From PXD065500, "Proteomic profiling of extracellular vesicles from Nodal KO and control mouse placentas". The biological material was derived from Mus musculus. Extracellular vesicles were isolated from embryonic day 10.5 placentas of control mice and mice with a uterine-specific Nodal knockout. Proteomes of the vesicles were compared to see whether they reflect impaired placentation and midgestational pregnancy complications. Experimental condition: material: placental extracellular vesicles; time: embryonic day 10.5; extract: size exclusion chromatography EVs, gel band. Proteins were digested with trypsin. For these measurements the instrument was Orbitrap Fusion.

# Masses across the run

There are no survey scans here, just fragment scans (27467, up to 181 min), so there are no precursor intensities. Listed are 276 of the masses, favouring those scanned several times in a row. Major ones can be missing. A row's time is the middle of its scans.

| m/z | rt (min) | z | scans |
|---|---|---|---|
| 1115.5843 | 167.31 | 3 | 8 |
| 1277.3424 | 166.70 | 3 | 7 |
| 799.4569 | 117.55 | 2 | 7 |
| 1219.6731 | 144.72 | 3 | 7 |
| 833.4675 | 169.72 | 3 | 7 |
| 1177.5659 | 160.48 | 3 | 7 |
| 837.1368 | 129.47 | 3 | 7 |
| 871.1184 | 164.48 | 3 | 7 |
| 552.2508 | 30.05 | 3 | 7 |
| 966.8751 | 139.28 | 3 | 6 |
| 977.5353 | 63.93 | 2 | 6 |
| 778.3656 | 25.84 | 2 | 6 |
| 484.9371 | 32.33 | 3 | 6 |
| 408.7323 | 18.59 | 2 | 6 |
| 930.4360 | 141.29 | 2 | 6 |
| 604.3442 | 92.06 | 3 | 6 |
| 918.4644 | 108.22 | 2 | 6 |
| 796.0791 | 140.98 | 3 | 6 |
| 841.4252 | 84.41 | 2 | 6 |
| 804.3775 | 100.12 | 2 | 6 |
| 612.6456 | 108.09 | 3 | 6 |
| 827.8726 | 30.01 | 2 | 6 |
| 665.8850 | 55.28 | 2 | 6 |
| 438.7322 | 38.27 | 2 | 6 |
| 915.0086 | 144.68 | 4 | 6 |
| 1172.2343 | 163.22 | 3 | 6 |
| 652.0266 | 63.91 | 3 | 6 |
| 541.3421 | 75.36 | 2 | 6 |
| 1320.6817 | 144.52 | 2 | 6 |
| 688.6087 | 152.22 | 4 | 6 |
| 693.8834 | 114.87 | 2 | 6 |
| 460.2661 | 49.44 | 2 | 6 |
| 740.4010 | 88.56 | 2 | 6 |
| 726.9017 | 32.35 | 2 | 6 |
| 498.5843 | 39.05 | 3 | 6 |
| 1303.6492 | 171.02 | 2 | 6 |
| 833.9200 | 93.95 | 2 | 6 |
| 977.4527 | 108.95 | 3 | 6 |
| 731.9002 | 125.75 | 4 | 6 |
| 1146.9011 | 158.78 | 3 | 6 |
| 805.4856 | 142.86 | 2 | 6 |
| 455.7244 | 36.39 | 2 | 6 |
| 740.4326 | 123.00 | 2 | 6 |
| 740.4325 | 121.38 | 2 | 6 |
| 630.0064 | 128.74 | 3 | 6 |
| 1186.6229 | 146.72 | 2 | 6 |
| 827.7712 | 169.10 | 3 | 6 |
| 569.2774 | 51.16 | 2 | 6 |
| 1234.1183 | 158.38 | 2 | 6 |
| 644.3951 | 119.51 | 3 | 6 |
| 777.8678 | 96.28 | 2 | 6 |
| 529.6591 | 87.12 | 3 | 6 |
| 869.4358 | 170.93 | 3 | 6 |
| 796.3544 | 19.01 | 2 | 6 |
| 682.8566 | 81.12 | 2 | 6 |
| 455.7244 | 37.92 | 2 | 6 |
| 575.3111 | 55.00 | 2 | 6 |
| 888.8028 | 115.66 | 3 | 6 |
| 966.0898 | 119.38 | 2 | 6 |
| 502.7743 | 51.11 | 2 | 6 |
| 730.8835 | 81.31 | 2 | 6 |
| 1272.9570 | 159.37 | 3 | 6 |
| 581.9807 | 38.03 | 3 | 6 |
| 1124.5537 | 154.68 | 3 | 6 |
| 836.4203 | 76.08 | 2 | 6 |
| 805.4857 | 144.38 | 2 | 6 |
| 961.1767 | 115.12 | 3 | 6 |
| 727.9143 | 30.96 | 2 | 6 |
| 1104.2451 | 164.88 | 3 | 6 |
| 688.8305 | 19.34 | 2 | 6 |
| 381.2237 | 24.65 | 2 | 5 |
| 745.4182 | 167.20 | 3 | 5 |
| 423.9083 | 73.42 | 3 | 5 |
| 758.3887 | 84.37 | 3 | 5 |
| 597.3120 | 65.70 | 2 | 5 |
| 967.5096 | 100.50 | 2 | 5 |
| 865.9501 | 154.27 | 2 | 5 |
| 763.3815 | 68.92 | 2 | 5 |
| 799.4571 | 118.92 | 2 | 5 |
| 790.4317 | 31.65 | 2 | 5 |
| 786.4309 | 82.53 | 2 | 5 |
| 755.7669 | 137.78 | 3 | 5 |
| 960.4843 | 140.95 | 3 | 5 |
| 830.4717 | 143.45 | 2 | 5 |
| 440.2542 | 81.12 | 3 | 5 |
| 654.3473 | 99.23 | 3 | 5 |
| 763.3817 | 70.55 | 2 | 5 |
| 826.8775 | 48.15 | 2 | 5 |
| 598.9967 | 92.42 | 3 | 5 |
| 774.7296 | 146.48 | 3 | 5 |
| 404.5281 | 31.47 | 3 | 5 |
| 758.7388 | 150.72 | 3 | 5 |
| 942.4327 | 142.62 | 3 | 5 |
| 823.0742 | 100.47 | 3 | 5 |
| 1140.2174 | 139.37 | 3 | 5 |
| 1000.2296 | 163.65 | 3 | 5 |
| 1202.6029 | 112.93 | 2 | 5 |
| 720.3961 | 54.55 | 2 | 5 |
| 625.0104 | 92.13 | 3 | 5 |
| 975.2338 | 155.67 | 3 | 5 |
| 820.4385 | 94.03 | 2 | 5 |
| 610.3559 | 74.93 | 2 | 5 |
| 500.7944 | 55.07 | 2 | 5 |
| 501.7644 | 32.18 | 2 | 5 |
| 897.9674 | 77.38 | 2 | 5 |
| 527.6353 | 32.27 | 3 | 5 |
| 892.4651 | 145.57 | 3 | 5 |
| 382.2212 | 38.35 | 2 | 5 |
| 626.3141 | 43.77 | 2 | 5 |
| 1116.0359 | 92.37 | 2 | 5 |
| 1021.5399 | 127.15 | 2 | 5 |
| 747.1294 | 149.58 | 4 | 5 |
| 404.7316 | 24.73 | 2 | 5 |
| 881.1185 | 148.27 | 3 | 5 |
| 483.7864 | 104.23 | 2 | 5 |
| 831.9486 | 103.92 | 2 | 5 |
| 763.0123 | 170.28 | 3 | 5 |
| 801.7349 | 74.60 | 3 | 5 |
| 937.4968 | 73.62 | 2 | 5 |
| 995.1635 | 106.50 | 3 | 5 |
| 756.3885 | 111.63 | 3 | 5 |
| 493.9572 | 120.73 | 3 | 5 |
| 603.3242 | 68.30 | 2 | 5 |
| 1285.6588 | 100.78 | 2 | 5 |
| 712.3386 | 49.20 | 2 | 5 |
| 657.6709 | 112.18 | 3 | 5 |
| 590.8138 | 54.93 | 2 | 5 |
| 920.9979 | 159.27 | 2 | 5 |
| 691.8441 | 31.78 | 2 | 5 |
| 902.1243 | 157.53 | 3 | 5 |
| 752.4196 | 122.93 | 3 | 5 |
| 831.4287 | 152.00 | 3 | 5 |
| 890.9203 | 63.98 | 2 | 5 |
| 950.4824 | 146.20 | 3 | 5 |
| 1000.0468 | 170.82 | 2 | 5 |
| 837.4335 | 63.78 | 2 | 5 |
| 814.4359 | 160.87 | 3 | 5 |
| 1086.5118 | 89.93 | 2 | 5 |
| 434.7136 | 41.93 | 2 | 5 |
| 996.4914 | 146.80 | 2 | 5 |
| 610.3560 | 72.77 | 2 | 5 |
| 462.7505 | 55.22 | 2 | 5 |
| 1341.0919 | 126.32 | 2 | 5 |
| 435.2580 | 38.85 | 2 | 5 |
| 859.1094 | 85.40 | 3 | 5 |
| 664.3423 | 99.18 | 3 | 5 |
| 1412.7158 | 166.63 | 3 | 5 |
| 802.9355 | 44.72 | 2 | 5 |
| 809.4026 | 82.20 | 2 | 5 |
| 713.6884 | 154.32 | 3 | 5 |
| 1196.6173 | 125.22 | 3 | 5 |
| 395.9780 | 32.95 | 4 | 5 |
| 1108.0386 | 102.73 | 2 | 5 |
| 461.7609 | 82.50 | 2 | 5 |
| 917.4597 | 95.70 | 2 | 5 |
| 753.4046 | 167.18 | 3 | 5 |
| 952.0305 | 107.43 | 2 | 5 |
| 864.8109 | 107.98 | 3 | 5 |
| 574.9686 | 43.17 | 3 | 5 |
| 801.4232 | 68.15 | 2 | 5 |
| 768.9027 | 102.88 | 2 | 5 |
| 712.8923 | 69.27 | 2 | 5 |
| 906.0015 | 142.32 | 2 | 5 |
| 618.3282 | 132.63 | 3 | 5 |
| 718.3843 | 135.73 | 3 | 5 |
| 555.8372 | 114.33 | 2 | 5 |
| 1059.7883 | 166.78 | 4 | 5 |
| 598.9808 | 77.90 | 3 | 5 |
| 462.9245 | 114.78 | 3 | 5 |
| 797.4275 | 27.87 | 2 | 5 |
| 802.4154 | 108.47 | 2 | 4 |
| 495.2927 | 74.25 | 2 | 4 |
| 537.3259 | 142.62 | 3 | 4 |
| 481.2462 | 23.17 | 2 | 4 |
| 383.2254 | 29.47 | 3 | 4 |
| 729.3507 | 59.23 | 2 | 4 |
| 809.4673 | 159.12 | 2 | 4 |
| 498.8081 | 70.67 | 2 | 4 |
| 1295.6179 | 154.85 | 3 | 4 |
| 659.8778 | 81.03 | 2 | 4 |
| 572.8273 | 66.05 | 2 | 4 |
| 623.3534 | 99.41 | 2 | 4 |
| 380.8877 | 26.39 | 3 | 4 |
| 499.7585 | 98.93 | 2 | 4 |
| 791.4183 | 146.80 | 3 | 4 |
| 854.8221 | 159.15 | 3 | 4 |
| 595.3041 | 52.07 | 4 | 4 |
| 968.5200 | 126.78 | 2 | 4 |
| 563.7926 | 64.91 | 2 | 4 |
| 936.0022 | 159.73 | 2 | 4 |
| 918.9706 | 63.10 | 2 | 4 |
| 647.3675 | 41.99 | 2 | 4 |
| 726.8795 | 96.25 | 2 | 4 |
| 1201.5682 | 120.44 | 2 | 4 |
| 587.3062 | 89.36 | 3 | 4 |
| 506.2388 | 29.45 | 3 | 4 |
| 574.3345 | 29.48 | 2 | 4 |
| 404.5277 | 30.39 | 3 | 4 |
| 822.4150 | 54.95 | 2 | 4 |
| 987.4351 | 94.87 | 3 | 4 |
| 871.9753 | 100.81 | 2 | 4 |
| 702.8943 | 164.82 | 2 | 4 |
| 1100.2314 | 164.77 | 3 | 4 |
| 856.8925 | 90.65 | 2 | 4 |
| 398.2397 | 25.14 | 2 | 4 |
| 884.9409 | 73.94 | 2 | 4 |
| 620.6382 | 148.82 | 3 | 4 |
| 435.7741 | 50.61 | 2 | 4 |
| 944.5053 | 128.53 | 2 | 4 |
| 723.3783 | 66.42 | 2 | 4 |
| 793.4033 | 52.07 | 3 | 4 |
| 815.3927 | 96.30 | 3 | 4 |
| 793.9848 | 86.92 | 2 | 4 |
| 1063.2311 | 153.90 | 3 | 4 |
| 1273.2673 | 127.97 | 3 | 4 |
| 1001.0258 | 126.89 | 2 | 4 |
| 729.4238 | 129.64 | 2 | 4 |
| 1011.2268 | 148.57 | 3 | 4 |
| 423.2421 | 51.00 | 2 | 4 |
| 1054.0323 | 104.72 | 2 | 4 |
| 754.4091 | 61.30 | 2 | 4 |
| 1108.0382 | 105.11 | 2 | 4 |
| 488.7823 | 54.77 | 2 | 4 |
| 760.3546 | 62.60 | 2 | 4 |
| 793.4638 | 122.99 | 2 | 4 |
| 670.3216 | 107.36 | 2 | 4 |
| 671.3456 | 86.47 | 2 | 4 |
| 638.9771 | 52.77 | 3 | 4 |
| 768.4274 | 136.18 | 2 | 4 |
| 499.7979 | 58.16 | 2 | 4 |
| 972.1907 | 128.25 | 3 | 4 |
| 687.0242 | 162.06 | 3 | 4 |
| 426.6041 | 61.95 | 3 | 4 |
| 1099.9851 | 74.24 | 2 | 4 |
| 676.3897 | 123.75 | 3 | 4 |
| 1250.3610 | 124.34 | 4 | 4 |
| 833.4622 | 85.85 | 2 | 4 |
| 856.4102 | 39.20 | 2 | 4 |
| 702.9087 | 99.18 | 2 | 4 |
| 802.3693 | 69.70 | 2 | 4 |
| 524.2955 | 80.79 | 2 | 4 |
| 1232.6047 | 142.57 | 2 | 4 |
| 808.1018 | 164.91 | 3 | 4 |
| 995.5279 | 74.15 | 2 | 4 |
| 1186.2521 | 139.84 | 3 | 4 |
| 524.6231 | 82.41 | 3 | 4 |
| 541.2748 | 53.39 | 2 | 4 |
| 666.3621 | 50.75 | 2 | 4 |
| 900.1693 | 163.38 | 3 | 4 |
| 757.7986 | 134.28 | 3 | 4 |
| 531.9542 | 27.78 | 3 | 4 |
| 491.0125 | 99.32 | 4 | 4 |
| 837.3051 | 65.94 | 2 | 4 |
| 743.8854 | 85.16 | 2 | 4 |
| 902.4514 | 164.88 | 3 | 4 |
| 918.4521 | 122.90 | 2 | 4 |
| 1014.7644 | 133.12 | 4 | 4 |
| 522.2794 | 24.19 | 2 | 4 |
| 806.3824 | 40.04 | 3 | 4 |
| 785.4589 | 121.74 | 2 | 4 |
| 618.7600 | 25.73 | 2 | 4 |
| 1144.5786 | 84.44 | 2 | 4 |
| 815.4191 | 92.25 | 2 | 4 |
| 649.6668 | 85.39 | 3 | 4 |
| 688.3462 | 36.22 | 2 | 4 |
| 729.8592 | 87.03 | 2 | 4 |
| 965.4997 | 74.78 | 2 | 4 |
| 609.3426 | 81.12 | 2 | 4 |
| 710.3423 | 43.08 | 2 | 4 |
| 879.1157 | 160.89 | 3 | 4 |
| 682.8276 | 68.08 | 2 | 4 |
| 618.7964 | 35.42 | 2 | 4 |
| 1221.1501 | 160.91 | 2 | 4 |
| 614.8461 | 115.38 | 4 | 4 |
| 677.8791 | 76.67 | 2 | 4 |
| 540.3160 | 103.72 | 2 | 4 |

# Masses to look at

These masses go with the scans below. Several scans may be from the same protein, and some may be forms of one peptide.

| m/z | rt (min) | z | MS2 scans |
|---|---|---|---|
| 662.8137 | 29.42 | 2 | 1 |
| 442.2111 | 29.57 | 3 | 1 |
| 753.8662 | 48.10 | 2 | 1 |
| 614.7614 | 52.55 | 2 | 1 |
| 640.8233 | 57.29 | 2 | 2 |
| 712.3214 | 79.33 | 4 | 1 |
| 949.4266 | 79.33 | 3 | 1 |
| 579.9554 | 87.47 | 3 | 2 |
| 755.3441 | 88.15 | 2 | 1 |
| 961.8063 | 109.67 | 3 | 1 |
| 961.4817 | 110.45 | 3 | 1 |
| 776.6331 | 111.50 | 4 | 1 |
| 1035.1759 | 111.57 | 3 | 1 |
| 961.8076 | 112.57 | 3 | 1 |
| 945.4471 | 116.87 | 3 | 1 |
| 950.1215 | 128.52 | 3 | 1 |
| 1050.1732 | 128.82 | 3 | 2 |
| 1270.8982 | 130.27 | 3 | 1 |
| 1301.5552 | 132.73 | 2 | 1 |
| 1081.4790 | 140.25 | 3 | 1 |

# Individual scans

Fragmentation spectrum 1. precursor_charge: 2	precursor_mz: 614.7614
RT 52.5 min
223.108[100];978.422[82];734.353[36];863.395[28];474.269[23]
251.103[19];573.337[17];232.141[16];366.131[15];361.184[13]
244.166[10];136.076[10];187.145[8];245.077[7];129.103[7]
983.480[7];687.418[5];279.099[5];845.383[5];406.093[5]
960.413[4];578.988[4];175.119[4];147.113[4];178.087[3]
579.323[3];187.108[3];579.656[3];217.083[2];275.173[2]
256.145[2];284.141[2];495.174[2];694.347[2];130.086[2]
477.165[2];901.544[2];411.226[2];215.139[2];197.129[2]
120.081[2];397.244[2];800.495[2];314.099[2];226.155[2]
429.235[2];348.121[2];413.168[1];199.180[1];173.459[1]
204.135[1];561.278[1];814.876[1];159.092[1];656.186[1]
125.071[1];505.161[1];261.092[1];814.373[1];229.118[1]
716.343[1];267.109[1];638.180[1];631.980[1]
Suggested sequence: SYDEC[+58.0055]VLEGR
Match confidence: 90%
Peak annotations:
immonium Y 136.076
y1 175.119
internal DE-28 217.083
a2 223.108
y2 232.141
internal DE 245.077
b2 251.103
internal C[+58.0055]V 261.092
internal YD 279.099
b3-18 348.121
y3 361.184
b3 366.131
internal DEC[+58.0055] 406.093
y4 474.269
b4-18 477.165
b4 495.174
internal DEC[+58.0055]V 505.161
y5 573.337
b5-18 638.180
b5 656.186
y6-18 716.343
y6 734.353
y7-18 845.383
y7 863.395
y8-18 960.413
y8 978.422

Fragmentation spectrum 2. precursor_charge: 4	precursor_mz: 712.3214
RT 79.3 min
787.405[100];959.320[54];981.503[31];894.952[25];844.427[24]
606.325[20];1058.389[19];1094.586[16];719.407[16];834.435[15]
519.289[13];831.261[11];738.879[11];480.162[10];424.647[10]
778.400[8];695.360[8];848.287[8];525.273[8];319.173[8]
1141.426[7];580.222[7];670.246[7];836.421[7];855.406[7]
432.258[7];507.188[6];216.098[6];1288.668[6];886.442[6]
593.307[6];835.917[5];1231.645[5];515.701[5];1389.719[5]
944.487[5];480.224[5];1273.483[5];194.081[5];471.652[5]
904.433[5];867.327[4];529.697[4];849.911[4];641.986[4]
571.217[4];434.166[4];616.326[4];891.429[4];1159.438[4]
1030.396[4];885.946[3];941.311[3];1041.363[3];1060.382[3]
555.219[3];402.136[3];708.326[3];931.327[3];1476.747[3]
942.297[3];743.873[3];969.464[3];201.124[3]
Suggested sequence: SNTHDDC[+58.0055]QVTNPSTGHLFDLSSLSGR
Match confidence: 90%
Peak annotations:
internal VT 201.124
internal NT 216.098
y3 319.173
y4 432.258
b8-17^2+ 471.652
b8^2+ 480.162
internal PSTGH 480.224
y5 519.289
y15^3+ 525.273
b9^2+ 529.697
b5 555.219
b10-18^2+ 571.217
b10^2+ 580.222
internal PSTGHL 593.307
y6 606.325
y11^2+ 616.326
b6 670.246
y13^2+ 695.360
y7 719.407
y14^2+ 738.879
y15-18^2+ 778.400
y15^2+ 787.405
b7 831.261
y8 834.435
y16-17^2+ 835.917
y16-17^2+ 13C 836.421
y16^2+ 844.427
y17-18^2+ 885.946
y17-17^2+ 886.442
y17^2+ 894.952
a8 931.327
b8-18 941.311
b8-17 942.297
y18^2+ 944.487
b8 959.320
y9 981.503
a9 1030.396
b9-17 1041.363
b9 1058.389
y10 1094.586
b10-18 1141.426
b10 1159.438
y11 1231.645
b11 1273.483
y12 1288.668
y13 1389.719
y14 1476.747

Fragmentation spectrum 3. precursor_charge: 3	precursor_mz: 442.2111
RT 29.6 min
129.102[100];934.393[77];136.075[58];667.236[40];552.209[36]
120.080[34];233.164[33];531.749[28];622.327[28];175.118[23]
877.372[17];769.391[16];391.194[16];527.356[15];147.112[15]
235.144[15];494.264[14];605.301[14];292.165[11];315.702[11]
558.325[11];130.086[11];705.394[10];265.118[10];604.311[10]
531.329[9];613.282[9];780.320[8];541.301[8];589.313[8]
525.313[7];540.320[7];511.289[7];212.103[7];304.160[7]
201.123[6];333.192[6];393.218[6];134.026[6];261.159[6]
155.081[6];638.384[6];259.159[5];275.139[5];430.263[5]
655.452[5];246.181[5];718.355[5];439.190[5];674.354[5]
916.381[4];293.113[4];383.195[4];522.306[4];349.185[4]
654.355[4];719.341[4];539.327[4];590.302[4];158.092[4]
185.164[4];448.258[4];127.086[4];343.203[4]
Suggested sequence: VYKGPLDC[+58.0055]SER
Match confidence: 90%
Peak annotations:
internal GP-28 127.086
immonium Y 136.075
internal GP 155.081
y1-17 158.092
y1 175.118
a2 235.144
internal YK 292.165
y2 304.160
internal YKG 349.185
internal GPLD 383.195
y3 391.194
y7^2+ 439.190
b4 448.258
y9^2+ 531.749
y4 552.209
y10^2+ 613.282
y5 667.236
y6 780.320
y7 877.372
y8-18 916.381
y8 934.393

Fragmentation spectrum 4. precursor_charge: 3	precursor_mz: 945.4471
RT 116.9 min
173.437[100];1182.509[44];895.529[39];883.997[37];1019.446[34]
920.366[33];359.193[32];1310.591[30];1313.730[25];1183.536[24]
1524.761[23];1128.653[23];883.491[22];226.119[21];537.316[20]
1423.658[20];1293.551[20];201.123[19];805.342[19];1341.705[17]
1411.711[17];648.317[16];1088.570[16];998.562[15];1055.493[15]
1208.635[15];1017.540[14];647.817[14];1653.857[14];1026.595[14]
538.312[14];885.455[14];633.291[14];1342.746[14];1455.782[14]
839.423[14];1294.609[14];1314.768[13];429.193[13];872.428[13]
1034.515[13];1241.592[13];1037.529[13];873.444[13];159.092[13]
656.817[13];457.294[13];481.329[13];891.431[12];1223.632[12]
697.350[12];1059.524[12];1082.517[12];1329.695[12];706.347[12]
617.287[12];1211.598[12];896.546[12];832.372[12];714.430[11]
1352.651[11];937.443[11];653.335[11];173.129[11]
Suggested sequence: VRDGPQWTDGVTVLQYVDGDLC[+58.0055]PDK
Match confidence: 90%
Peak annotations:
immonium W 159.092
y3 359.193
y5 633.291
b12-18^2+ 647.817
b12-17^2+ 648.317
b6 653.335
b12^2+ 656.817
b13-18^2+ 697.350
b13^2+ 706.347
y7 805.342
b7 839.423
y8 920.366
y9 1019.446
b9 1055.493
y19-18^2+ 1082.517
y10 1182.509
b11 1211.598
y11-17 1293.551
b12-18 1294.609
y11 1310.591
b13 1411.711
y12 1423.658
b14 1524.761

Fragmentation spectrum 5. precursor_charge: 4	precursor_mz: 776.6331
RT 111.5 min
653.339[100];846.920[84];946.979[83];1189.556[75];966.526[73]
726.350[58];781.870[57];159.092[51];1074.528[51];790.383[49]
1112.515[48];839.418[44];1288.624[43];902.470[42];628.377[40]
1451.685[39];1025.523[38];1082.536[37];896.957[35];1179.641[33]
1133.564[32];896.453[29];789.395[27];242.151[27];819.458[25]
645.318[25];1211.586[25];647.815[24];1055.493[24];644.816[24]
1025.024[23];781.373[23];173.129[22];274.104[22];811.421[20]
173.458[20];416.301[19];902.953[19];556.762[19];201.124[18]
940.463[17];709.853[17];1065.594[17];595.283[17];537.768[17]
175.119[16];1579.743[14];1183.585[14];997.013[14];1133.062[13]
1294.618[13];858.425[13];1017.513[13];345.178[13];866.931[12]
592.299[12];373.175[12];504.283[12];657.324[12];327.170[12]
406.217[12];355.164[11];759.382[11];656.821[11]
Against scan 4, this peptide measures about 269.18 Da heavier. The peaks in common include scan 4's b6, b7, b9, b11 and b12^2+. Moved by the same mass: that scan's y3 to 628.377 (y5 here), y7 to 1074.528 (y9 here), y8 to 1189.556 (y10 here), y9 to 1288.624 (y11 here), y10 to 1451.685 (y12 here).
Suggested sequence: VRDGPQWTDGVTVLQYVDGDLC[+58.0055]PDKIR
Match confidence: 90%
Peak annotations:
immonium W 159.092
internal VT-28 173.129
y1 175.119
internal VT 201.124
internal LQ 242.151
internal TDG 274.104
b6^2+ 327.170
internal TDGV 373.175
y3 416.301
internal VLQY 504.283
y9^2+ 537.768
b10^2+ 556.762
y10^2+ 595.283
y5 628.377
y11^2+ 644.816
y11^2+ 13C 645.318
b12-18^2+ 647.815
b6 653.339
b12^2+ 656.821
b12^2+ 13C 657.324
y12^2+ 726.350
y13-18^2+ 781.373
y13-17^2+ 781.870
y6 789.395
y13^2+ 790.383
a7 811.421
b7 839.418
y14^2+ 846.920
y15^2+ 896.453
y15^2+ 13C 896.957
b8 940.463
y16^2+ 946.979
y8 1017.513
y18^2+ 1025.024
y18^2+ 13C 1025.523
b9 1055.493
y9 1074.528
y19^2+ 1082.536
b10 1112.515
y20^2+ 1133.062
y20^2+ 13C 1133.564
a11 1183.585
y10 1189.556
b11 1211.586
y11 1288.624
b12-18 1294.618
y12 1451.685
y13 1579.743

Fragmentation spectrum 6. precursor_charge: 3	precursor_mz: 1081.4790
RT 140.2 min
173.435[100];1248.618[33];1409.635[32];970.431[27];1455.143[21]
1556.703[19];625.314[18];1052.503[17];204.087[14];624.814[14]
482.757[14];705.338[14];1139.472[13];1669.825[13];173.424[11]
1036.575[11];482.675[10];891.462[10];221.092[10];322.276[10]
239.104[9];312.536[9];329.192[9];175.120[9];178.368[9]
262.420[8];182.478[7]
Suggested sequence: YGIPGSIC[+58.0055]DDYMVTLFC[+58.0055]PVC[+58.0055]SVC[+58.0055]QLKR
Match confidence: 90%
Peak annotations:
y1 175.120
b2 221.092
y10^2+ 624.814
y10^2+ 13C 625.314
y11^2+ 705.338
y7 891.462
y24^3+ 970.431
y8 1052.503
y10 1248.618
y11 1409.635
y24^2+ 1455.143
y12 1556.703
y13 1669.825

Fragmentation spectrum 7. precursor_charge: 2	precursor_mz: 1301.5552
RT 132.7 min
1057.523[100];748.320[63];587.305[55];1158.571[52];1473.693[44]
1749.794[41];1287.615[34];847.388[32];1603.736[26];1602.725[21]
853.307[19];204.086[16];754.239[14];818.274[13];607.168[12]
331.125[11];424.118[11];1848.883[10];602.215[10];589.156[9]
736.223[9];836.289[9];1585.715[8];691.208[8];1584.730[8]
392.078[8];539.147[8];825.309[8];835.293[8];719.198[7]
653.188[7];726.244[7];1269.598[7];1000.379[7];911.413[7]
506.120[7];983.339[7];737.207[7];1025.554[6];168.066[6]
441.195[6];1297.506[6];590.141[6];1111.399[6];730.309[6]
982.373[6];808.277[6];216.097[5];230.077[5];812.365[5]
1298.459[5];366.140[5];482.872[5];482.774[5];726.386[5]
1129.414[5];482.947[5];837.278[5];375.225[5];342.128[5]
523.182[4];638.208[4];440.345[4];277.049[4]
Suggested sequence: TNDC[+58.0055]DFVFEWETPIVC[+58.0055]PDEVK
Match confidence: 90%
Peak annotations:
b2 216.097
internal ND 230.077
internal DC[+58.0055] 277.049
b3 331.125
internal PDE 342.128
y3 375.225
internal DC[+58.0055]D 392.078
internal C[+58.0055]DF 424.118
internal PDEV 441.195
internal NDC[+58.0055]D 506.120
internal C[+58.0055]DFV 523.182
internal DC[+58.0055]DF 539.147
y5 587.305
b5-18 589.156
b5-17 590.141
b5 607.168
a6 726.244
y6-18 730.309
b6-18 736.223
b6-17 737.207
y6 748.320
b6 754.239
a7 825.309
b7-18 835.293
y7 847.388
b7 853.307
b8-18 982.373
b8-17 983.339
b8 1000.379
y9 1057.523
b9-18 1111.399
b9 1129.414
y10 1158.571
y11-18 1269.598
y11 1287.615
b10-17 1298.459
y12 1473.693
y13-18 1584.730
y13-17 1585.715
y13 1602.725
y13 13C 1603.736
y14 1749.794
y15 1848.883

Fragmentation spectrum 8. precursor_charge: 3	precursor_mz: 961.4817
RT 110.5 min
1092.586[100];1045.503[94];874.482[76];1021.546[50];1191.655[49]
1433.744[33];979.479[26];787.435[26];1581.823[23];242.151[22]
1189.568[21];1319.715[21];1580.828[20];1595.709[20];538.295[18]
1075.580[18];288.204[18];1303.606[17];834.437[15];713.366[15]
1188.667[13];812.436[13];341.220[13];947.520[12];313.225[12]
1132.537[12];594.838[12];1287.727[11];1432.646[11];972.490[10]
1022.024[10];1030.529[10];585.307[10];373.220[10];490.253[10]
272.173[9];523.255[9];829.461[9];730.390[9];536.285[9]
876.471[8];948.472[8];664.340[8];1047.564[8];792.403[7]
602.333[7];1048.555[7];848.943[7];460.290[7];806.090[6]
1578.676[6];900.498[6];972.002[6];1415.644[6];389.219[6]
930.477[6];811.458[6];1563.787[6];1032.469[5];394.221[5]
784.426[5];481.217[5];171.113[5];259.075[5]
Suggested sequence: LSYKDQVLQLVYENGSPC[+58.0055]PSLSDLR
Match confidence: 90%
Peak annotations:
y2 288.204
y7^2+ 394.221
y9^2+ 523.255
b9^2+ 538.295
b10^2+ 594.838
y7 787.435
b7 834.437
b8 947.520
y9 1045.503
b9 1075.580
y10 1132.537
b10 1188.667
y11 1189.568
b11 1287.727
y12 1303.606
y13 1432.646
y14-17 1578.676
y14 1595.709
Likely co-fragmented peptide: LGAVFNQVAFPLQYTPR [z=2] - b2 171.113, b3 242.151, y2 272.173, b4 341.220, y3 373.220, y4 536.285, b6 602.333, y5 664.340, b7 730.390, b8 829.461, y7 874.482, b9 900.498, y8 1021.546, b10 1047.564, y9 1092.586, y10 1191.655, y11 1319.715, y12 1433.744, y13 1580.828

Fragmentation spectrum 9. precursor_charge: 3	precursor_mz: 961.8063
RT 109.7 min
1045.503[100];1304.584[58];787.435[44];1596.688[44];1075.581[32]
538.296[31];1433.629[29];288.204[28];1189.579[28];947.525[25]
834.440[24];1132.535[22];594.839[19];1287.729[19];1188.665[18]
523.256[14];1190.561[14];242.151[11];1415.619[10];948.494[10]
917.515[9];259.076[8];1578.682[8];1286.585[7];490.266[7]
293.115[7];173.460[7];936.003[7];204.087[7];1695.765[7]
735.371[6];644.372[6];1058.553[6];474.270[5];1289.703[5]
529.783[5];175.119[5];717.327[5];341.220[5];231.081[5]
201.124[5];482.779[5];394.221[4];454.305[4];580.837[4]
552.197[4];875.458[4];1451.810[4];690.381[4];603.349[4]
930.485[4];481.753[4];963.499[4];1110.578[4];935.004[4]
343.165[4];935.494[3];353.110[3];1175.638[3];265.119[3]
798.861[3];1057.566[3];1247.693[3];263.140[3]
Relative to scan 8, this peptide measures about 0.97 Da heavier. Shared peaks include scan 8's b10^2+, b11, y2, y7, y7^2+, y9, y9^2+ and y10. Moved by the same mass: that scan's y12 to 1304.584, y13 to 1433.629, y14 to 1596.688.
Suggested sequence: LSYKDQVLQLVYEN[+0.9840]GSPC[+58.0055]PSLSDLR
Match confidence: 90%
Peak annotations:
y1 175.119
b2 201.124
internal PC[+58.0055]-28 231.081
internal LQ 242.151
internal PC[+58.0055] 259.076
internal VY 263.140
internal YE-28 265.119
y2 288.204
internal YE 293.115
internal QVL 341.220
internal DQV 343.165
y7^2+ 394.221
internal VLQL 454.305
b8^2+ 474.270
y4 490.266
y9^2+ 523.256
b9-17^2+ 529.783
b9^2+ 538.296
b10^2+ 594.839
y5 603.349
b11^2+ 644.372
y6 690.381
b6 735.371
y7 787.435
b7 834.440
b8 947.525
y9 1045.503
b9-18 1057.566
b9-17 1058.553
b9 1075.581
y10 1132.535
b10 1188.665
y12-18 1286.585
b11 1287.729
y12 1304.584
y13-18 1415.619
y13 1433.629
y14-18 1578.682
y14 1596.688
y15 1695.765

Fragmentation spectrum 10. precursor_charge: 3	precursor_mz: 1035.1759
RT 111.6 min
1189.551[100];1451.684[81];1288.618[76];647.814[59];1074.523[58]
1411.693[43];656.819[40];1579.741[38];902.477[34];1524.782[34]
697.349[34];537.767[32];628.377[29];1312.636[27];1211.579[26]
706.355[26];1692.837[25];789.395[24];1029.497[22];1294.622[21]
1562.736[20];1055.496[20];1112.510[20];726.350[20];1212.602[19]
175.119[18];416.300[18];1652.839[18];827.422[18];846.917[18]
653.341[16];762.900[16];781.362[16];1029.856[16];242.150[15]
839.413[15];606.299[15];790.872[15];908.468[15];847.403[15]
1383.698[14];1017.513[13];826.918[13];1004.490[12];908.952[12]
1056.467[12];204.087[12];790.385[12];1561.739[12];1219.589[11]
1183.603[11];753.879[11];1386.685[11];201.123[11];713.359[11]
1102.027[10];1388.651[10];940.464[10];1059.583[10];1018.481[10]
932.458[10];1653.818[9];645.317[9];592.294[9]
The same neutral mass as scan 5, at another charge and at about the same time. The peaks in common include scan 5's y9^2+, y10, y11, y12, y12^2+, y13, y13^2+ and y14^2+.
Suggested sequence: VRDGPQWTDGVTVLQYVDGDLC[+58.0055]PDKIR
Match confidence: 90%
Peak annotations:
y1 175.119
internal VT 201.123
internal LQ 242.150
y3 416.300
y9^2+ 537.767
b11^2+ 606.299
y5 628.377
b12-18^2+ 647.814
b6 653.341
b12^2+ 656.819
b13-18^2+ 697.349
b13^2+ 706.355
y12^2+ 726.350
b14-18^2+ 753.879
b14^2+ 762.900
y13-18^2+ 781.362
y6 789.395
y13^2+ 790.385
b15^2+ 826.918
b15^2+ 13C 827.422
b7 839.413
y14^2+ 846.917
y7 902.477
b16^2+ 908.468
b8 940.464
y8 1017.513
parent-17^3+ 1029.497
b9 1055.496
y9 1074.523
b10 1112.510
y10 1189.551
b11 1211.579
b11 13C 1212.602
y11 1288.618
b12-18 1294.622
b12 1312.636
a13 1383.698
b13 1411.693
y12 1451.684
b14 1524.782
y13-18 1561.739
y13-17 1562.736
y13 1579.741
b15 1652.839
b15 13C 1653.818
y14 1692.837

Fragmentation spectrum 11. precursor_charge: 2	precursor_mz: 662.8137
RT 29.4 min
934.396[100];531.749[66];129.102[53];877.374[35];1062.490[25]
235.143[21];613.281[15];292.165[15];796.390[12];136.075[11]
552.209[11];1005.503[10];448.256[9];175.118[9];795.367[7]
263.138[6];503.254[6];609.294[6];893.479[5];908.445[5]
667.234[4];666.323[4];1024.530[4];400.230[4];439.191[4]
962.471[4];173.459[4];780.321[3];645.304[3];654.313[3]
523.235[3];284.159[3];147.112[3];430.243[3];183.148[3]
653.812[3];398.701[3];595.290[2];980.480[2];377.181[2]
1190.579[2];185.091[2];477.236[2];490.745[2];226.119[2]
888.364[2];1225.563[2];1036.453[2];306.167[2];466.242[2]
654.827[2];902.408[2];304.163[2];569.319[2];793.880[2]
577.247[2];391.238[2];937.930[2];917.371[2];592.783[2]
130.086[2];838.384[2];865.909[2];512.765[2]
The same neutral mass as scan 3, in a different charge state and at about the same time. Shared peaks include scan 3's y4, y5, y6, y7, y7^2+, y8, y9^2+ and y10^2+.
Suggested sequence: VYKGPLDC[+58.0055]SER
Match confidence: 90%
Peak annotations:
immonium Y 136.075
y1 175.118
a2 235.143
b2 263.138
internal YK 292.165
y2 304.163
b3 391.238
b4-18 430.243
y7^2+ 439.191
b4 448.256
y9-17^2+ 523.235
y9^2+ 531.749
y4 552.209
y10^2+ 613.281
parent-18^2+ 653.812
parent-18^2+ 13C 654.313
y5 667.234
y6 780.321
y7 877.374
y8 934.396
y9 1062.490
y10 1225.563

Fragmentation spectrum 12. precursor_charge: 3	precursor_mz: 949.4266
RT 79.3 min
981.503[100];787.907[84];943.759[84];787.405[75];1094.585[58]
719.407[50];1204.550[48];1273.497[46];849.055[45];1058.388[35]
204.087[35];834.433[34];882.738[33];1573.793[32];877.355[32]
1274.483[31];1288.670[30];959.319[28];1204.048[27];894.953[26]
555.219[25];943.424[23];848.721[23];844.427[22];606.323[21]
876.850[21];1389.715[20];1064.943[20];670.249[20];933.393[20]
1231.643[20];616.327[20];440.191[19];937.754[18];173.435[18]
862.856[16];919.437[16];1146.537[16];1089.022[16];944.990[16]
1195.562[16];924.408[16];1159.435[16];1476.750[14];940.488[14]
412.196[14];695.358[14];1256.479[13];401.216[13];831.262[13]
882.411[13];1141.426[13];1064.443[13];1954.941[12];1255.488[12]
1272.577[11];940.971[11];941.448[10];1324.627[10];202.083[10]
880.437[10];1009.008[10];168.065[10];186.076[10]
The same neutral mass as scan 2, at another charge and at about the same time. The peaks in common include scan 2's y11^2+, y12, y13, y13^2+, y14, y15^2+, y16^2+ and y17^2+.
Suggested sequence: SNTHDDC[+58.0055]QVTNPSTGHLFDLSSLSGR
Match confidence: 90%
Peak annotations:
b2 202.083
a4 412.196
b4 440.191
b5 555.219
y6 606.323
y11^2+ 616.327
b6 670.249
y13^2+ 695.358
y7 719.407
y15^2+ 787.405
y15^2+ 13C 787.907
b7 831.262
y8 834.433
y16^2+ 844.427
y23^3+ 848.721
y23^3+ 13C 849.055
b16^2+ 876.850
b16^2+ 13C 877.355
y24^3+ 882.411
y24^3+ 13C 882.738
y17^2+ 894.953
b17^2+ 933.393
parent-18^3+ 943.424
parent-17^3+ 943.759
b8 959.319
y9 981.503
b9 1058.388
b19^2+ 1064.443
b19^2+ 13C 1064.943
y20^2+ 1089.022
y10 1094.585
b10-18 1141.426
y21^2+ 1146.537
b10 1159.435
y22^2+ 1204.048
y22^2+ 13C 1204.550
y11 1231.643
y23^2+ 1272.577
y12 1288.670
y13 1389.715
y14 1476.750
y15 1573.793

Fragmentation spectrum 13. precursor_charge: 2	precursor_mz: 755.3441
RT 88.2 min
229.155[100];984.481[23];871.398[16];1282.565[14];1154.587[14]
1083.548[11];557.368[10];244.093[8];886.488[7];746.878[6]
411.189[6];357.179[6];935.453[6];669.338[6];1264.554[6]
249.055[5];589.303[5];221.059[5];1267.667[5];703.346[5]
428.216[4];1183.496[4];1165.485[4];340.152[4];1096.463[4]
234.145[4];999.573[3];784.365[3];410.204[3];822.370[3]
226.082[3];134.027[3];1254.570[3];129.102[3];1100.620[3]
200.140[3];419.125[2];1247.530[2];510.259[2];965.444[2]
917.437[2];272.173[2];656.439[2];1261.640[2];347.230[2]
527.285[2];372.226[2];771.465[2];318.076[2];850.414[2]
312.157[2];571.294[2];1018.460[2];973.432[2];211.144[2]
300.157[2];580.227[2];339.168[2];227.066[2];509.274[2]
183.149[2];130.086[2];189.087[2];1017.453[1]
Suggested sequence: SC[+58.0055]C[+58.0055]TLDDVPLISK
Match confidence: 90%
Peak annotations:
y1-18 129.102
y1-17 130.086
a2 221.059
y2 234.145
b2 249.055
y3 347.230
y5 557.368
y6 656.439
y7 771.465
y8 886.488
y9 999.573
y10 1100.620
y11 1261.640
Likely co-fragmented peptide: QDIAVISDSYFPR [z=2] - b2 244.093, y2 272.173, b3 357.179, b4 428.216, b5 527.285, y5 669.338, y6 784.365, y7 871.398, y8 984.481, y9 1083.548, y10 1154.587, y11 1267.667

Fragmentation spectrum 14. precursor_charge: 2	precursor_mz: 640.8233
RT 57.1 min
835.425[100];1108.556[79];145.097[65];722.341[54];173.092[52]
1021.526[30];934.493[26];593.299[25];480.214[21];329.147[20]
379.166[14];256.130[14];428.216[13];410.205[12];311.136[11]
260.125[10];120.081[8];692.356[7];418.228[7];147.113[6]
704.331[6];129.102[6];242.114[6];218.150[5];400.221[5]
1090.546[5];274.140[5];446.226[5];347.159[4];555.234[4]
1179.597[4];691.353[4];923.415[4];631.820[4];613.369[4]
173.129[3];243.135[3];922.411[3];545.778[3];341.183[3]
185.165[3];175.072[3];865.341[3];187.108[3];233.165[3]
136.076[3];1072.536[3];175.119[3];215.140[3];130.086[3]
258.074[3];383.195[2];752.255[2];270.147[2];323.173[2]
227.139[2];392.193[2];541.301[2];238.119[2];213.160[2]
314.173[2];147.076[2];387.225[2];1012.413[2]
Suggested sequence: TASSVIELTC[+58.0055]AK
Match confidence: 90%
Peak annotations:
y1-18 129.102
y1-17 130.086
a2 145.097
internal SS-28 147.076
y1 147.113
b2 173.092
internal SS 175.072
internal VI-28 185.165
internal SV 187.108
internal VI 213.160
internal LT 215.140
y2 218.150
b3-18 242.114
internal IE 243.135
internal SSV-18 256.130
b3 260.125
internal SSV 274.140
b4-18 329.147
b4 347.159
y3 379.166
internal SSVI 387.225
a5 418.228
b5-18 428.216
b5 446.226
y4 480.214
b6-18 541.301
y10-18^2+ 545.778
y5 593.299
parent-18^2+ 631.820
y6-18 704.331
y6 722.341
y7 835.425
y8 934.493
y9 1021.526
y10-18 1090.546
y10 1108.556
y11 1179.597

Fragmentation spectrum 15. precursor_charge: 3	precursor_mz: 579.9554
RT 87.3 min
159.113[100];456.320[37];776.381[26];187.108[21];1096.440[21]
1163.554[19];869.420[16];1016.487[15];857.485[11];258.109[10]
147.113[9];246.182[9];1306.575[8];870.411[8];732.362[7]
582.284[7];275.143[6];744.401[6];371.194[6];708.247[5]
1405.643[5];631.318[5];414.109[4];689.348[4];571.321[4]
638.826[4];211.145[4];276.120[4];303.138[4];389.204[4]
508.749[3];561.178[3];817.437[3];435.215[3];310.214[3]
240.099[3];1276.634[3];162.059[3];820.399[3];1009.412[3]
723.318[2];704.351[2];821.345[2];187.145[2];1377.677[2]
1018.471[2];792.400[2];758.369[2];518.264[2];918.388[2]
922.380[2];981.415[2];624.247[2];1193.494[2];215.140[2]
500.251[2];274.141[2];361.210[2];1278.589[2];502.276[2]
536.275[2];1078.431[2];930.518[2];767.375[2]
Suggested sequence: SVSSTIFFHC[+58.0055]DPLVK
Match confidence: 90%
Peak annotations:
y1 147.113
a2 159.113
b2 187.108
internal TI-28 187.145
internal PL 211.145
internal TI 215.140
y2 246.182
internal SST-18 258.109
b3 274.141
internal SST 276.120
internal PLV 310.214
internal SSTI 389.204
internal HC[+58.0055]D 414.109
y7^2+ 435.215
y4 456.320
y8^2+ 508.749
internal FHC[+58.0055]D 561.178
y9^2+ 582.284
y10^2+ 638.826
y11^2+ 689.348
y6 732.362
y13-18^2+ 767.375
y13^2+ 776.381
parent^2+ 869.420
y8 1016.487
y9 1163.554
y10 1276.634
y11 1377.677

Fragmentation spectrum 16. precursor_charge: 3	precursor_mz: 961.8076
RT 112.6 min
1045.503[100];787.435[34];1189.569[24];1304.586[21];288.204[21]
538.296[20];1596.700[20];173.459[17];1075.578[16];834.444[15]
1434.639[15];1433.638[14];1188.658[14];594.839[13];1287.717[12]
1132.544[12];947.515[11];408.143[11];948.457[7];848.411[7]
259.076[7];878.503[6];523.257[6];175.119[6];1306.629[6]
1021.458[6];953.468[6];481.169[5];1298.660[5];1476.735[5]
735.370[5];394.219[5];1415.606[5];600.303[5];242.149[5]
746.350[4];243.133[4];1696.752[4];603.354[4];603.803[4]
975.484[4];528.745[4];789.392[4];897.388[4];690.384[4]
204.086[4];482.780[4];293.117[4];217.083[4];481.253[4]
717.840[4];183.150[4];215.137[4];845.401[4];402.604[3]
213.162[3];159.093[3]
The same precursor as scan 9, but 3 min later. The peaks in common include scan 9's y7, y7^2+, y9, y9^2+, y10, y12, y13 and y14.
Suggested sequence: LSYKDQVLQLVYEN[+0.9840]GSPC[+58.0055]PSLSDLR
Match confidence: 90%
Peak annotations:
y1 175.119
internal VL 213.162
internal LQ 242.149
internal PC[+58.0055] 259.076
y2 288.204
internal YE 293.117
y7^2+ 394.219
internal YEN[+0.9840] 408.143
y9^2+ 523.257
b9^2+ 538.296
b10^2+ 594.839
y5 603.354
y6 690.384
b6 735.370
y7 787.435
b7 834.444
y15^2+ 848.411
b8 947.515
y8 948.457
y9 1045.503
b9 1075.578
y10 1132.544
b10 1188.658
y11 1189.569
b11 1287.717
y12 1304.586
y13-18 1415.606
y13 1433.638
y13 13C 1434.639
y14 1596.700

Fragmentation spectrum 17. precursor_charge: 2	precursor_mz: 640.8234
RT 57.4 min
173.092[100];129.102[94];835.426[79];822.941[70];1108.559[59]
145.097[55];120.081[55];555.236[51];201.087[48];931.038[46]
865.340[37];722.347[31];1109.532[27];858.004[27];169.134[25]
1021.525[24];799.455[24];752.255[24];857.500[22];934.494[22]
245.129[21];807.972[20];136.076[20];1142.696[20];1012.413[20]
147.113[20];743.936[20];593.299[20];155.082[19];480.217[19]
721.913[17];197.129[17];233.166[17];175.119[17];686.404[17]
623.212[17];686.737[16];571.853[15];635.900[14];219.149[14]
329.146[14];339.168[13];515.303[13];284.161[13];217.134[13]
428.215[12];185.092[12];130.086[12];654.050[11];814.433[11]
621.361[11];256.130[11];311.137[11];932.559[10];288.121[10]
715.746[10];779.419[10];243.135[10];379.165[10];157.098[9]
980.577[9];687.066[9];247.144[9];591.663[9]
Same precursor as scan 14 and at about the same time. Shared peaks include scan 14's y3, y4, y5, y6, y7, y8, y9 and y10.
Suggested sequence: TASSVIELTC[+58.0055]AK
Match confidence: 90%
Peak annotations:
y1-18 129.102
y1-17 130.086
a2 145.097
y1 147.113
b2-18 155.082
b2 173.092
b4-18 329.146
y3 379.165
b5-18 428.215
y4 480.217
y5 593.299
y6 722.347
y7 835.426
y8 934.494
y9 1021.525
y10 1108.559

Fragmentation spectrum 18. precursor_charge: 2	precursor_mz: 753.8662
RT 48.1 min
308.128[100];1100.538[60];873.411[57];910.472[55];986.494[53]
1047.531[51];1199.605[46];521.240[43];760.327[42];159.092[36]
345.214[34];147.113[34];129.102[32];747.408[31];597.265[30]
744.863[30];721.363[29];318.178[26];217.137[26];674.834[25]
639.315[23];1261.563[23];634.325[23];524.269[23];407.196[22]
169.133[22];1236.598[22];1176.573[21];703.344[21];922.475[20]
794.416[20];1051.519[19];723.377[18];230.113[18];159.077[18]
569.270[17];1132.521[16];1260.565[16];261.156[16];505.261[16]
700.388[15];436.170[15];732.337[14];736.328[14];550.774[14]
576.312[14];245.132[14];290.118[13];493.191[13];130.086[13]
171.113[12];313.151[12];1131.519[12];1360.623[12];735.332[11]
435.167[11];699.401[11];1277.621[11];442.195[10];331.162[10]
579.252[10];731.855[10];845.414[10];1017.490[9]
Suggested sequence: TGATEHYLINVC[+58.0055]K
Match confidence: 90%
Peak annotations:
y1-18 129.102
y1-17 130.086
y1 147.113
b2 159.077
b3 230.113
y2-18 290.118
y2 308.128
b4-18 313.151
b4 331.162
y3 407.196
b5-18 442.195
y4 521.240
y8^2+ 524.269
b10^2+ 550.774
a6 569.270
b6-18 579.252
b6 597.265
y5 634.325
y10^2+ 639.315
y11^2+ 674.834
y12^2+ 703.344
a7 732.337
parent-18^2+ 744.863
y6 747.408
b7 760.327
a8 845.414
b8 873.411
y7 910.472
b9 986.494
y8 1047.531
b10 1100.538
y9 1176.573
b11 1199.605
y10 1277.621
b12 1360.623
Likely co-fragmented peptide: VAVGQEQAFSVNTR [z=2] - b2 171.113, y5 576.312, y6 723.377, y7 794.416, y8 922.475, b10 1017.490, y9 1051.519, y11 1236.598

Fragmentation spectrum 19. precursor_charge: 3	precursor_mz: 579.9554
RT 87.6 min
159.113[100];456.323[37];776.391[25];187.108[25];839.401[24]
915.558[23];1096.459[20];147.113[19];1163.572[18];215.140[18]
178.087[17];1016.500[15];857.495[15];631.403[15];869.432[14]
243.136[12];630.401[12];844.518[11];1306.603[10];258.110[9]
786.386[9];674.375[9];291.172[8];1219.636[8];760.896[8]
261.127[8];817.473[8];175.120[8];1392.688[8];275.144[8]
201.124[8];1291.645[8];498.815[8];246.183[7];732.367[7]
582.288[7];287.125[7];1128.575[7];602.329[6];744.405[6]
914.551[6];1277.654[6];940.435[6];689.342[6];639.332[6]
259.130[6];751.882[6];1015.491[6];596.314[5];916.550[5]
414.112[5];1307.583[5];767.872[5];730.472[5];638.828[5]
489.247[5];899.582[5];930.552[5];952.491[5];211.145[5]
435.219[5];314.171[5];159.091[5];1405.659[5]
The same precursor as scan 15 and at about the same time. The peaks in common include scan 15's y6, y7^2+, y8, y9, y9^2+, y10^2+, y11^2+ and y13^2+.
Suggested sequence: SVSSTIFFHC[+58.0055]DPLVK
Match confidence: 90%
Peak annotations:
y1 147.113
a2 159.113
b2 187.108
internal PL 211.145
internal TI 215.140
y2 246.183
internal HC[+58.0055]D 414.112
y7^2+ 435.219
y4 456.323
y9^2+ 582.288
y10^2+ 638.828
y10^2+ 13C 639.332
y11^2+ 689.342
y6 732.367
y13-17^2+ 767.872
y13^2+ 776.391
b8 869.432
y8 1016.500
y9 1163.572

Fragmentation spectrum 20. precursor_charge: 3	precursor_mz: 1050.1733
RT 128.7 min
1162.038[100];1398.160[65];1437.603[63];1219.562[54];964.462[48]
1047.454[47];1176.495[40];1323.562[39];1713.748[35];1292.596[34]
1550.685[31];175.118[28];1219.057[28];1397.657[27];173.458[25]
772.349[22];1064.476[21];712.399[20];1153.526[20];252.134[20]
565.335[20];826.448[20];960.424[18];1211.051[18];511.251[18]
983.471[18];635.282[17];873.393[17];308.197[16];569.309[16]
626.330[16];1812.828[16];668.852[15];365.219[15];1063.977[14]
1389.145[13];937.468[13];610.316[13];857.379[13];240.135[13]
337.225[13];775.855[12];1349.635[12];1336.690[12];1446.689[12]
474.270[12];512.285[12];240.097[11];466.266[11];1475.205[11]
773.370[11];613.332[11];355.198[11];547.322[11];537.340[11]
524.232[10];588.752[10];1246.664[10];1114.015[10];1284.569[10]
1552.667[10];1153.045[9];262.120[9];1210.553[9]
Suggested sequence: VTGPPIFNPVANEVYLNFESSTHC[+58.0055]LADR
Match confidence: 90%
Peak annotations:
y1 175.118
b3-18 240.135
internal GPP 252.134
internal FN 262.120
internal PPI 308.197
b4 355.198
internal GPPI 365.219
y4 474.270
internal PVANE 511.251
y9^2+ 524.232
a6 537.340
b6-18 547.322
b6 565.335
internal PPIFN 569.309
y10^2+ 588.752
internal PVANEV 610.316
y5 635.282
b7 712.399
y6 772.349
y13^2+ 775.855
b8 826.448
y14^2+ 857.379
y7 873.393
y8 960.424
y25^3+ 964.462
y26^3+ 983.471
y9 1047.454
y18^2+ 1063.977
y18^2+ 13C 1064.476
y20-18^2+ 1153.045
y20-17^2+ 1153.526
y20^2+ 1162.038
y10 1176.495
y21-17^2+ 1210.553
y21-17^2+ 13C 1211.051
y21^2+ 1219.057
y21^2+ 13C 1219.562
y22^2+ 1292.596
y11 1323.562
b13 1336.690
y24-17^2+ 1389.145
y24^2+ 1397.657
y24^2+ 13C 1398.160
y12 1437.603
y13 1550.685
y14 1713.748
y15 1812.828

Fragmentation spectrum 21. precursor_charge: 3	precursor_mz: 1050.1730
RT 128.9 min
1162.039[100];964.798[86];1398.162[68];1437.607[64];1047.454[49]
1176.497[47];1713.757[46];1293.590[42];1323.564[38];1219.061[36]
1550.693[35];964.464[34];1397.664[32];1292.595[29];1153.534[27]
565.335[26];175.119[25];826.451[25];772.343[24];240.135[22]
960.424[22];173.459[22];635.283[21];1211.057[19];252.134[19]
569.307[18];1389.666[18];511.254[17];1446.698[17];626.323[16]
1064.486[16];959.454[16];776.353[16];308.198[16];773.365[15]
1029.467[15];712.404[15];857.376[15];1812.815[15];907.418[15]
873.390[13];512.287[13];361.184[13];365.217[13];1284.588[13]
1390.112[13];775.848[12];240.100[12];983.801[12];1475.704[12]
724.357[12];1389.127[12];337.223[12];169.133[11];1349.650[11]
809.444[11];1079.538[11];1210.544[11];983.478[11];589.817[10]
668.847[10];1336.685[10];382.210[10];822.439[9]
The same precursor as scan 20 and at about the same time. Recurring here: scan 20's y14^2+, y15, y20^2+, y21^2+, y22^2+, y24^2+, y25^3+ and y26^3+.
Suggested sequence: VTGPPIFNPVANEVYLNFESSTHC[+58.0055]LADR
Match confidence: 90%
Peak annotations:
y1 175.119
b3-18 240.135
internal GPP 252.134
internal PPI 308.198
y3 361.184
internal GPPI 365.217
internal NPVA 382.210
internal PVANE 511.254
b6 565.335
internal PPIFN 569.307
y5 635.283
b7 712.404
y6 772.343
y13^2+ 775.848
y13^2+ 13C 776.353
b8 826.451
y14^2+ 857.376
y7 873.390
y8 960.424
y25^3+ 964.464
y25^3+ 13C 964.798
y26^3+ 983.478
y26^3+ 13C 983.801
y9 1047.454
y20-17^2+ 1153.534
y20^2+ 1162.039
y10 1176.497
y21-17^2+ 1210.544
y21-17^2+ 13C 1211.057
y21^2+ 1219.061
y22^2+ 1292.595
y11 1323.564
b13 1336.685
y24^2+ 1397.664
y24^2+ 13C 1398.162
y12 1437.607
y13 1550.693
y14 1713.757
y15 1812.815

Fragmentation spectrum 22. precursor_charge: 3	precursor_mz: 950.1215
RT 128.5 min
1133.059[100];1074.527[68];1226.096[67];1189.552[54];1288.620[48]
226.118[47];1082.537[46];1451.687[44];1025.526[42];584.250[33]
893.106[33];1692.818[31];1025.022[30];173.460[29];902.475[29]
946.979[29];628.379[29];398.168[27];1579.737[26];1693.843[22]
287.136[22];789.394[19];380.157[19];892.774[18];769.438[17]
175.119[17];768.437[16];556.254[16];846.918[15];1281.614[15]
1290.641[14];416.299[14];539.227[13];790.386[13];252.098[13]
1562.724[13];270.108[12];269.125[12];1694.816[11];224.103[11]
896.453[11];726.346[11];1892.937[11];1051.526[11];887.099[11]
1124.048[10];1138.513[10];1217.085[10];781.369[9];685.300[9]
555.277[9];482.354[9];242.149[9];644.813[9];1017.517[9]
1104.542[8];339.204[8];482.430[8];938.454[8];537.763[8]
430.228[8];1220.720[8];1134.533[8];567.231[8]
Against scan 5, this peptide measures about 255.16 Da lighter. Shared peaks include that scan's y13, y13^2+, y14^2+, y15^2+, y16^2+, y18^2+, y19^2+ and y20^2+. Shifted by that mass: scan 5's b6 to 398.168 (b4 here), b7 to 584.250 (b5 here), b8 to 685.300 (b6 here).
Suggested sequence: DGPQWTDGVTVLQYVDGDLC[+58.0055]PDKIR
Match confidence: 90%
Peak annotations:
y1 175.119
internal PQ 226.118
internal LQ 242.149
b3-18 252.098
b3 270.108
b4-18 380.157
b4 398.168
y3 416.299
y9^2+ 537.763
a5 556.254
b5 584.250
y5 628.379
y11^2+ 644.813
b6 685.300
y12^2+ 726.346
y13-18^2+ 781.369
y6 789.394
y13^2+ 790.386
y14^2+ 846.918
y23^3+ 892.774
y23^3+ 13C 893.106
y15^2+ 896.453
y7 902.475
y16-17^2+ 938.454
y16^2+ 946.979
y8 1017.517
y18^2+ 1025.022
y18^2+ 13C 1025.526
y9 1074.527
y19^2+ 1082.537
y20-18^2+ 1124.048
y20^2+ 1133.059
b11-18 1138.513
y10 1189.552
y21-18^2+ 1217.085
y21^2+ 1226.096
y22-17^2+ 1281.614
y11 1288.620
y12 1451.687
y13-17 1562.724
y13 1579.737
y14 1692.818
y14 13C 1693.843
y16 1892.937

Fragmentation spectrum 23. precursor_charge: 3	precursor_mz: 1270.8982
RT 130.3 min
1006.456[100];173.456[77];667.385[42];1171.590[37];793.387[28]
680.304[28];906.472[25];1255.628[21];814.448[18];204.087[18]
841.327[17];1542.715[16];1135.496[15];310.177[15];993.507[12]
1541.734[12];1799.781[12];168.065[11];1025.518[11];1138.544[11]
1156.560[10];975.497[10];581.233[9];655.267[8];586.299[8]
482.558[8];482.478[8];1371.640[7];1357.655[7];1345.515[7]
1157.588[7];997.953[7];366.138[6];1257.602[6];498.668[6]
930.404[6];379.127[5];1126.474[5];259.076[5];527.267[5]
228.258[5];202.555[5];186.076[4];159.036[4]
Suggested sequence: HQDEAVILSYVNGDPC[+58.0055]PPETDDGEPC[+58.0055]VFPFIYK
Match confidence: 90%
Peak annotations:
internal PC[+58.0055] 259.076
y2 310.177
b5 581.233
y9^2+ 586.299
internal PPETDD 655.267
y5 667.385
b6 680.304
b7 793.387
y6 814.448
b8 906.472
b9-18 975.497
b9 993.507
y17-17^2+ 997.953
y17^2+ 1006.456
y19-18^2+ 1126.474
y19^2+ 1135.496
b10 1156.560
y9 1171.590
b11 1255.628
y11 1357.655
b14 1541.734
b14 13C 1542.715
b16 1799.781

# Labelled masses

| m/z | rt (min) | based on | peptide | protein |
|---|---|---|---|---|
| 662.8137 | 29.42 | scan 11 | VYKGPLDC[+58.0055]SER | Igf2r |
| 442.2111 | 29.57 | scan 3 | VYKGPLDC[+58.0055]SER | Igf2r |
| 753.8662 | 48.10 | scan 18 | TGATEHYLINVC[+58.0055]K | Igf2r |
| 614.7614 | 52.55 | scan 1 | SYDEC[+58.0055]VLEGR | Igf2r |
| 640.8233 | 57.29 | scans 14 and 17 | TASSVIELTC[+58.0055]AK | Igf2r |
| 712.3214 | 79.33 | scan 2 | SNTHDDC[+58.0055]QVTNPSTGHLFDLSSLSGR | Igf2r |
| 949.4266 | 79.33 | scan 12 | SNTHDDC[+58.0055]QVTNPSTGHLFDLSSLSGR | Igf2r |
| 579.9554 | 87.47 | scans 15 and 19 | SVSSTIFFHC[+58.0055]DPLVK | Igf2r |
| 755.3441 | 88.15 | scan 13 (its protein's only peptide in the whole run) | SC[+58.0055]C[+58.0055]TLDDVPLISK | Tmem150a (rests on one peptide) |
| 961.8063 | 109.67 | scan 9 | LSYKDQVLQLVYEN[+0.9840]GSPC[+58.0055]PSLSDLR | Igf2r |
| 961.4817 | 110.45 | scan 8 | LSYKDQVLQLVYENGSPC[+58.0055]PSLSDLR | Igf2r |
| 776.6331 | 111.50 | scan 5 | VRDGPQWTDGVTVLQYVDGDLC[+58.0055]PDKIR | Igf2r |
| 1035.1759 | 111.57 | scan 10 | VRDGPQWTDGVTVLQYVDGDLC[+58.0055]PDKIR | Igf2r |
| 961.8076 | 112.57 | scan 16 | LSYKDQVLQLVYEN[+0.9840]GSPC[+58.0055]PSLSDLR | Igf2r |
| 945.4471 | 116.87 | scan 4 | VRDGPQWTDGVTVLQYVDGDLC[+58.0055]PDK | Igf2r |
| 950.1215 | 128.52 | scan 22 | DGPQWTDGVTVLQYVDGDLC[+58.0055]PDKIR | Igf2r |
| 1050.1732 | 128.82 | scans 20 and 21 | VTGPPIFNPVANEVYLNFESSTHC[+58.0055]LADR | Igf2r |
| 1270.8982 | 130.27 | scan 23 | HQDEAVILSYVNGDPC[+58.0055]PPETDDGEPC[+58.0055]VFPFIYK | Igf2r |
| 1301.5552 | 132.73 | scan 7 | TNDC[+58.0055]DFVFEWETPIVC[+58.0055]PDEVK | Igf2r |
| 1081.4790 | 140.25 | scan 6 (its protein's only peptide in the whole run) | YGIPGSIC[+58.0055]DDYMVTLFC[+58.0055]PVC[+58.0055]SVC[+58.0055]QLKR | Plac8 (rests on one peptide) |

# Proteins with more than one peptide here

- Scans 1, 2, 3, 4, 5, 7, 8, 9, 10, 11, 12, 14, 15, 16, 17, 18, 19, 20, 21, 22 and 23: 13 peptides of Cation-independent mannose-6-phosphate receptor (Igf2r, Q07113). These scans cover residues 1390-1402, 1433-1459, 1503-1528, 1574-1598, 1720-1747, 1773-1793, 1871-1903, 1906-1915, 2025-2035, 2080-2091 and 2232-2246 of its 2483 residues.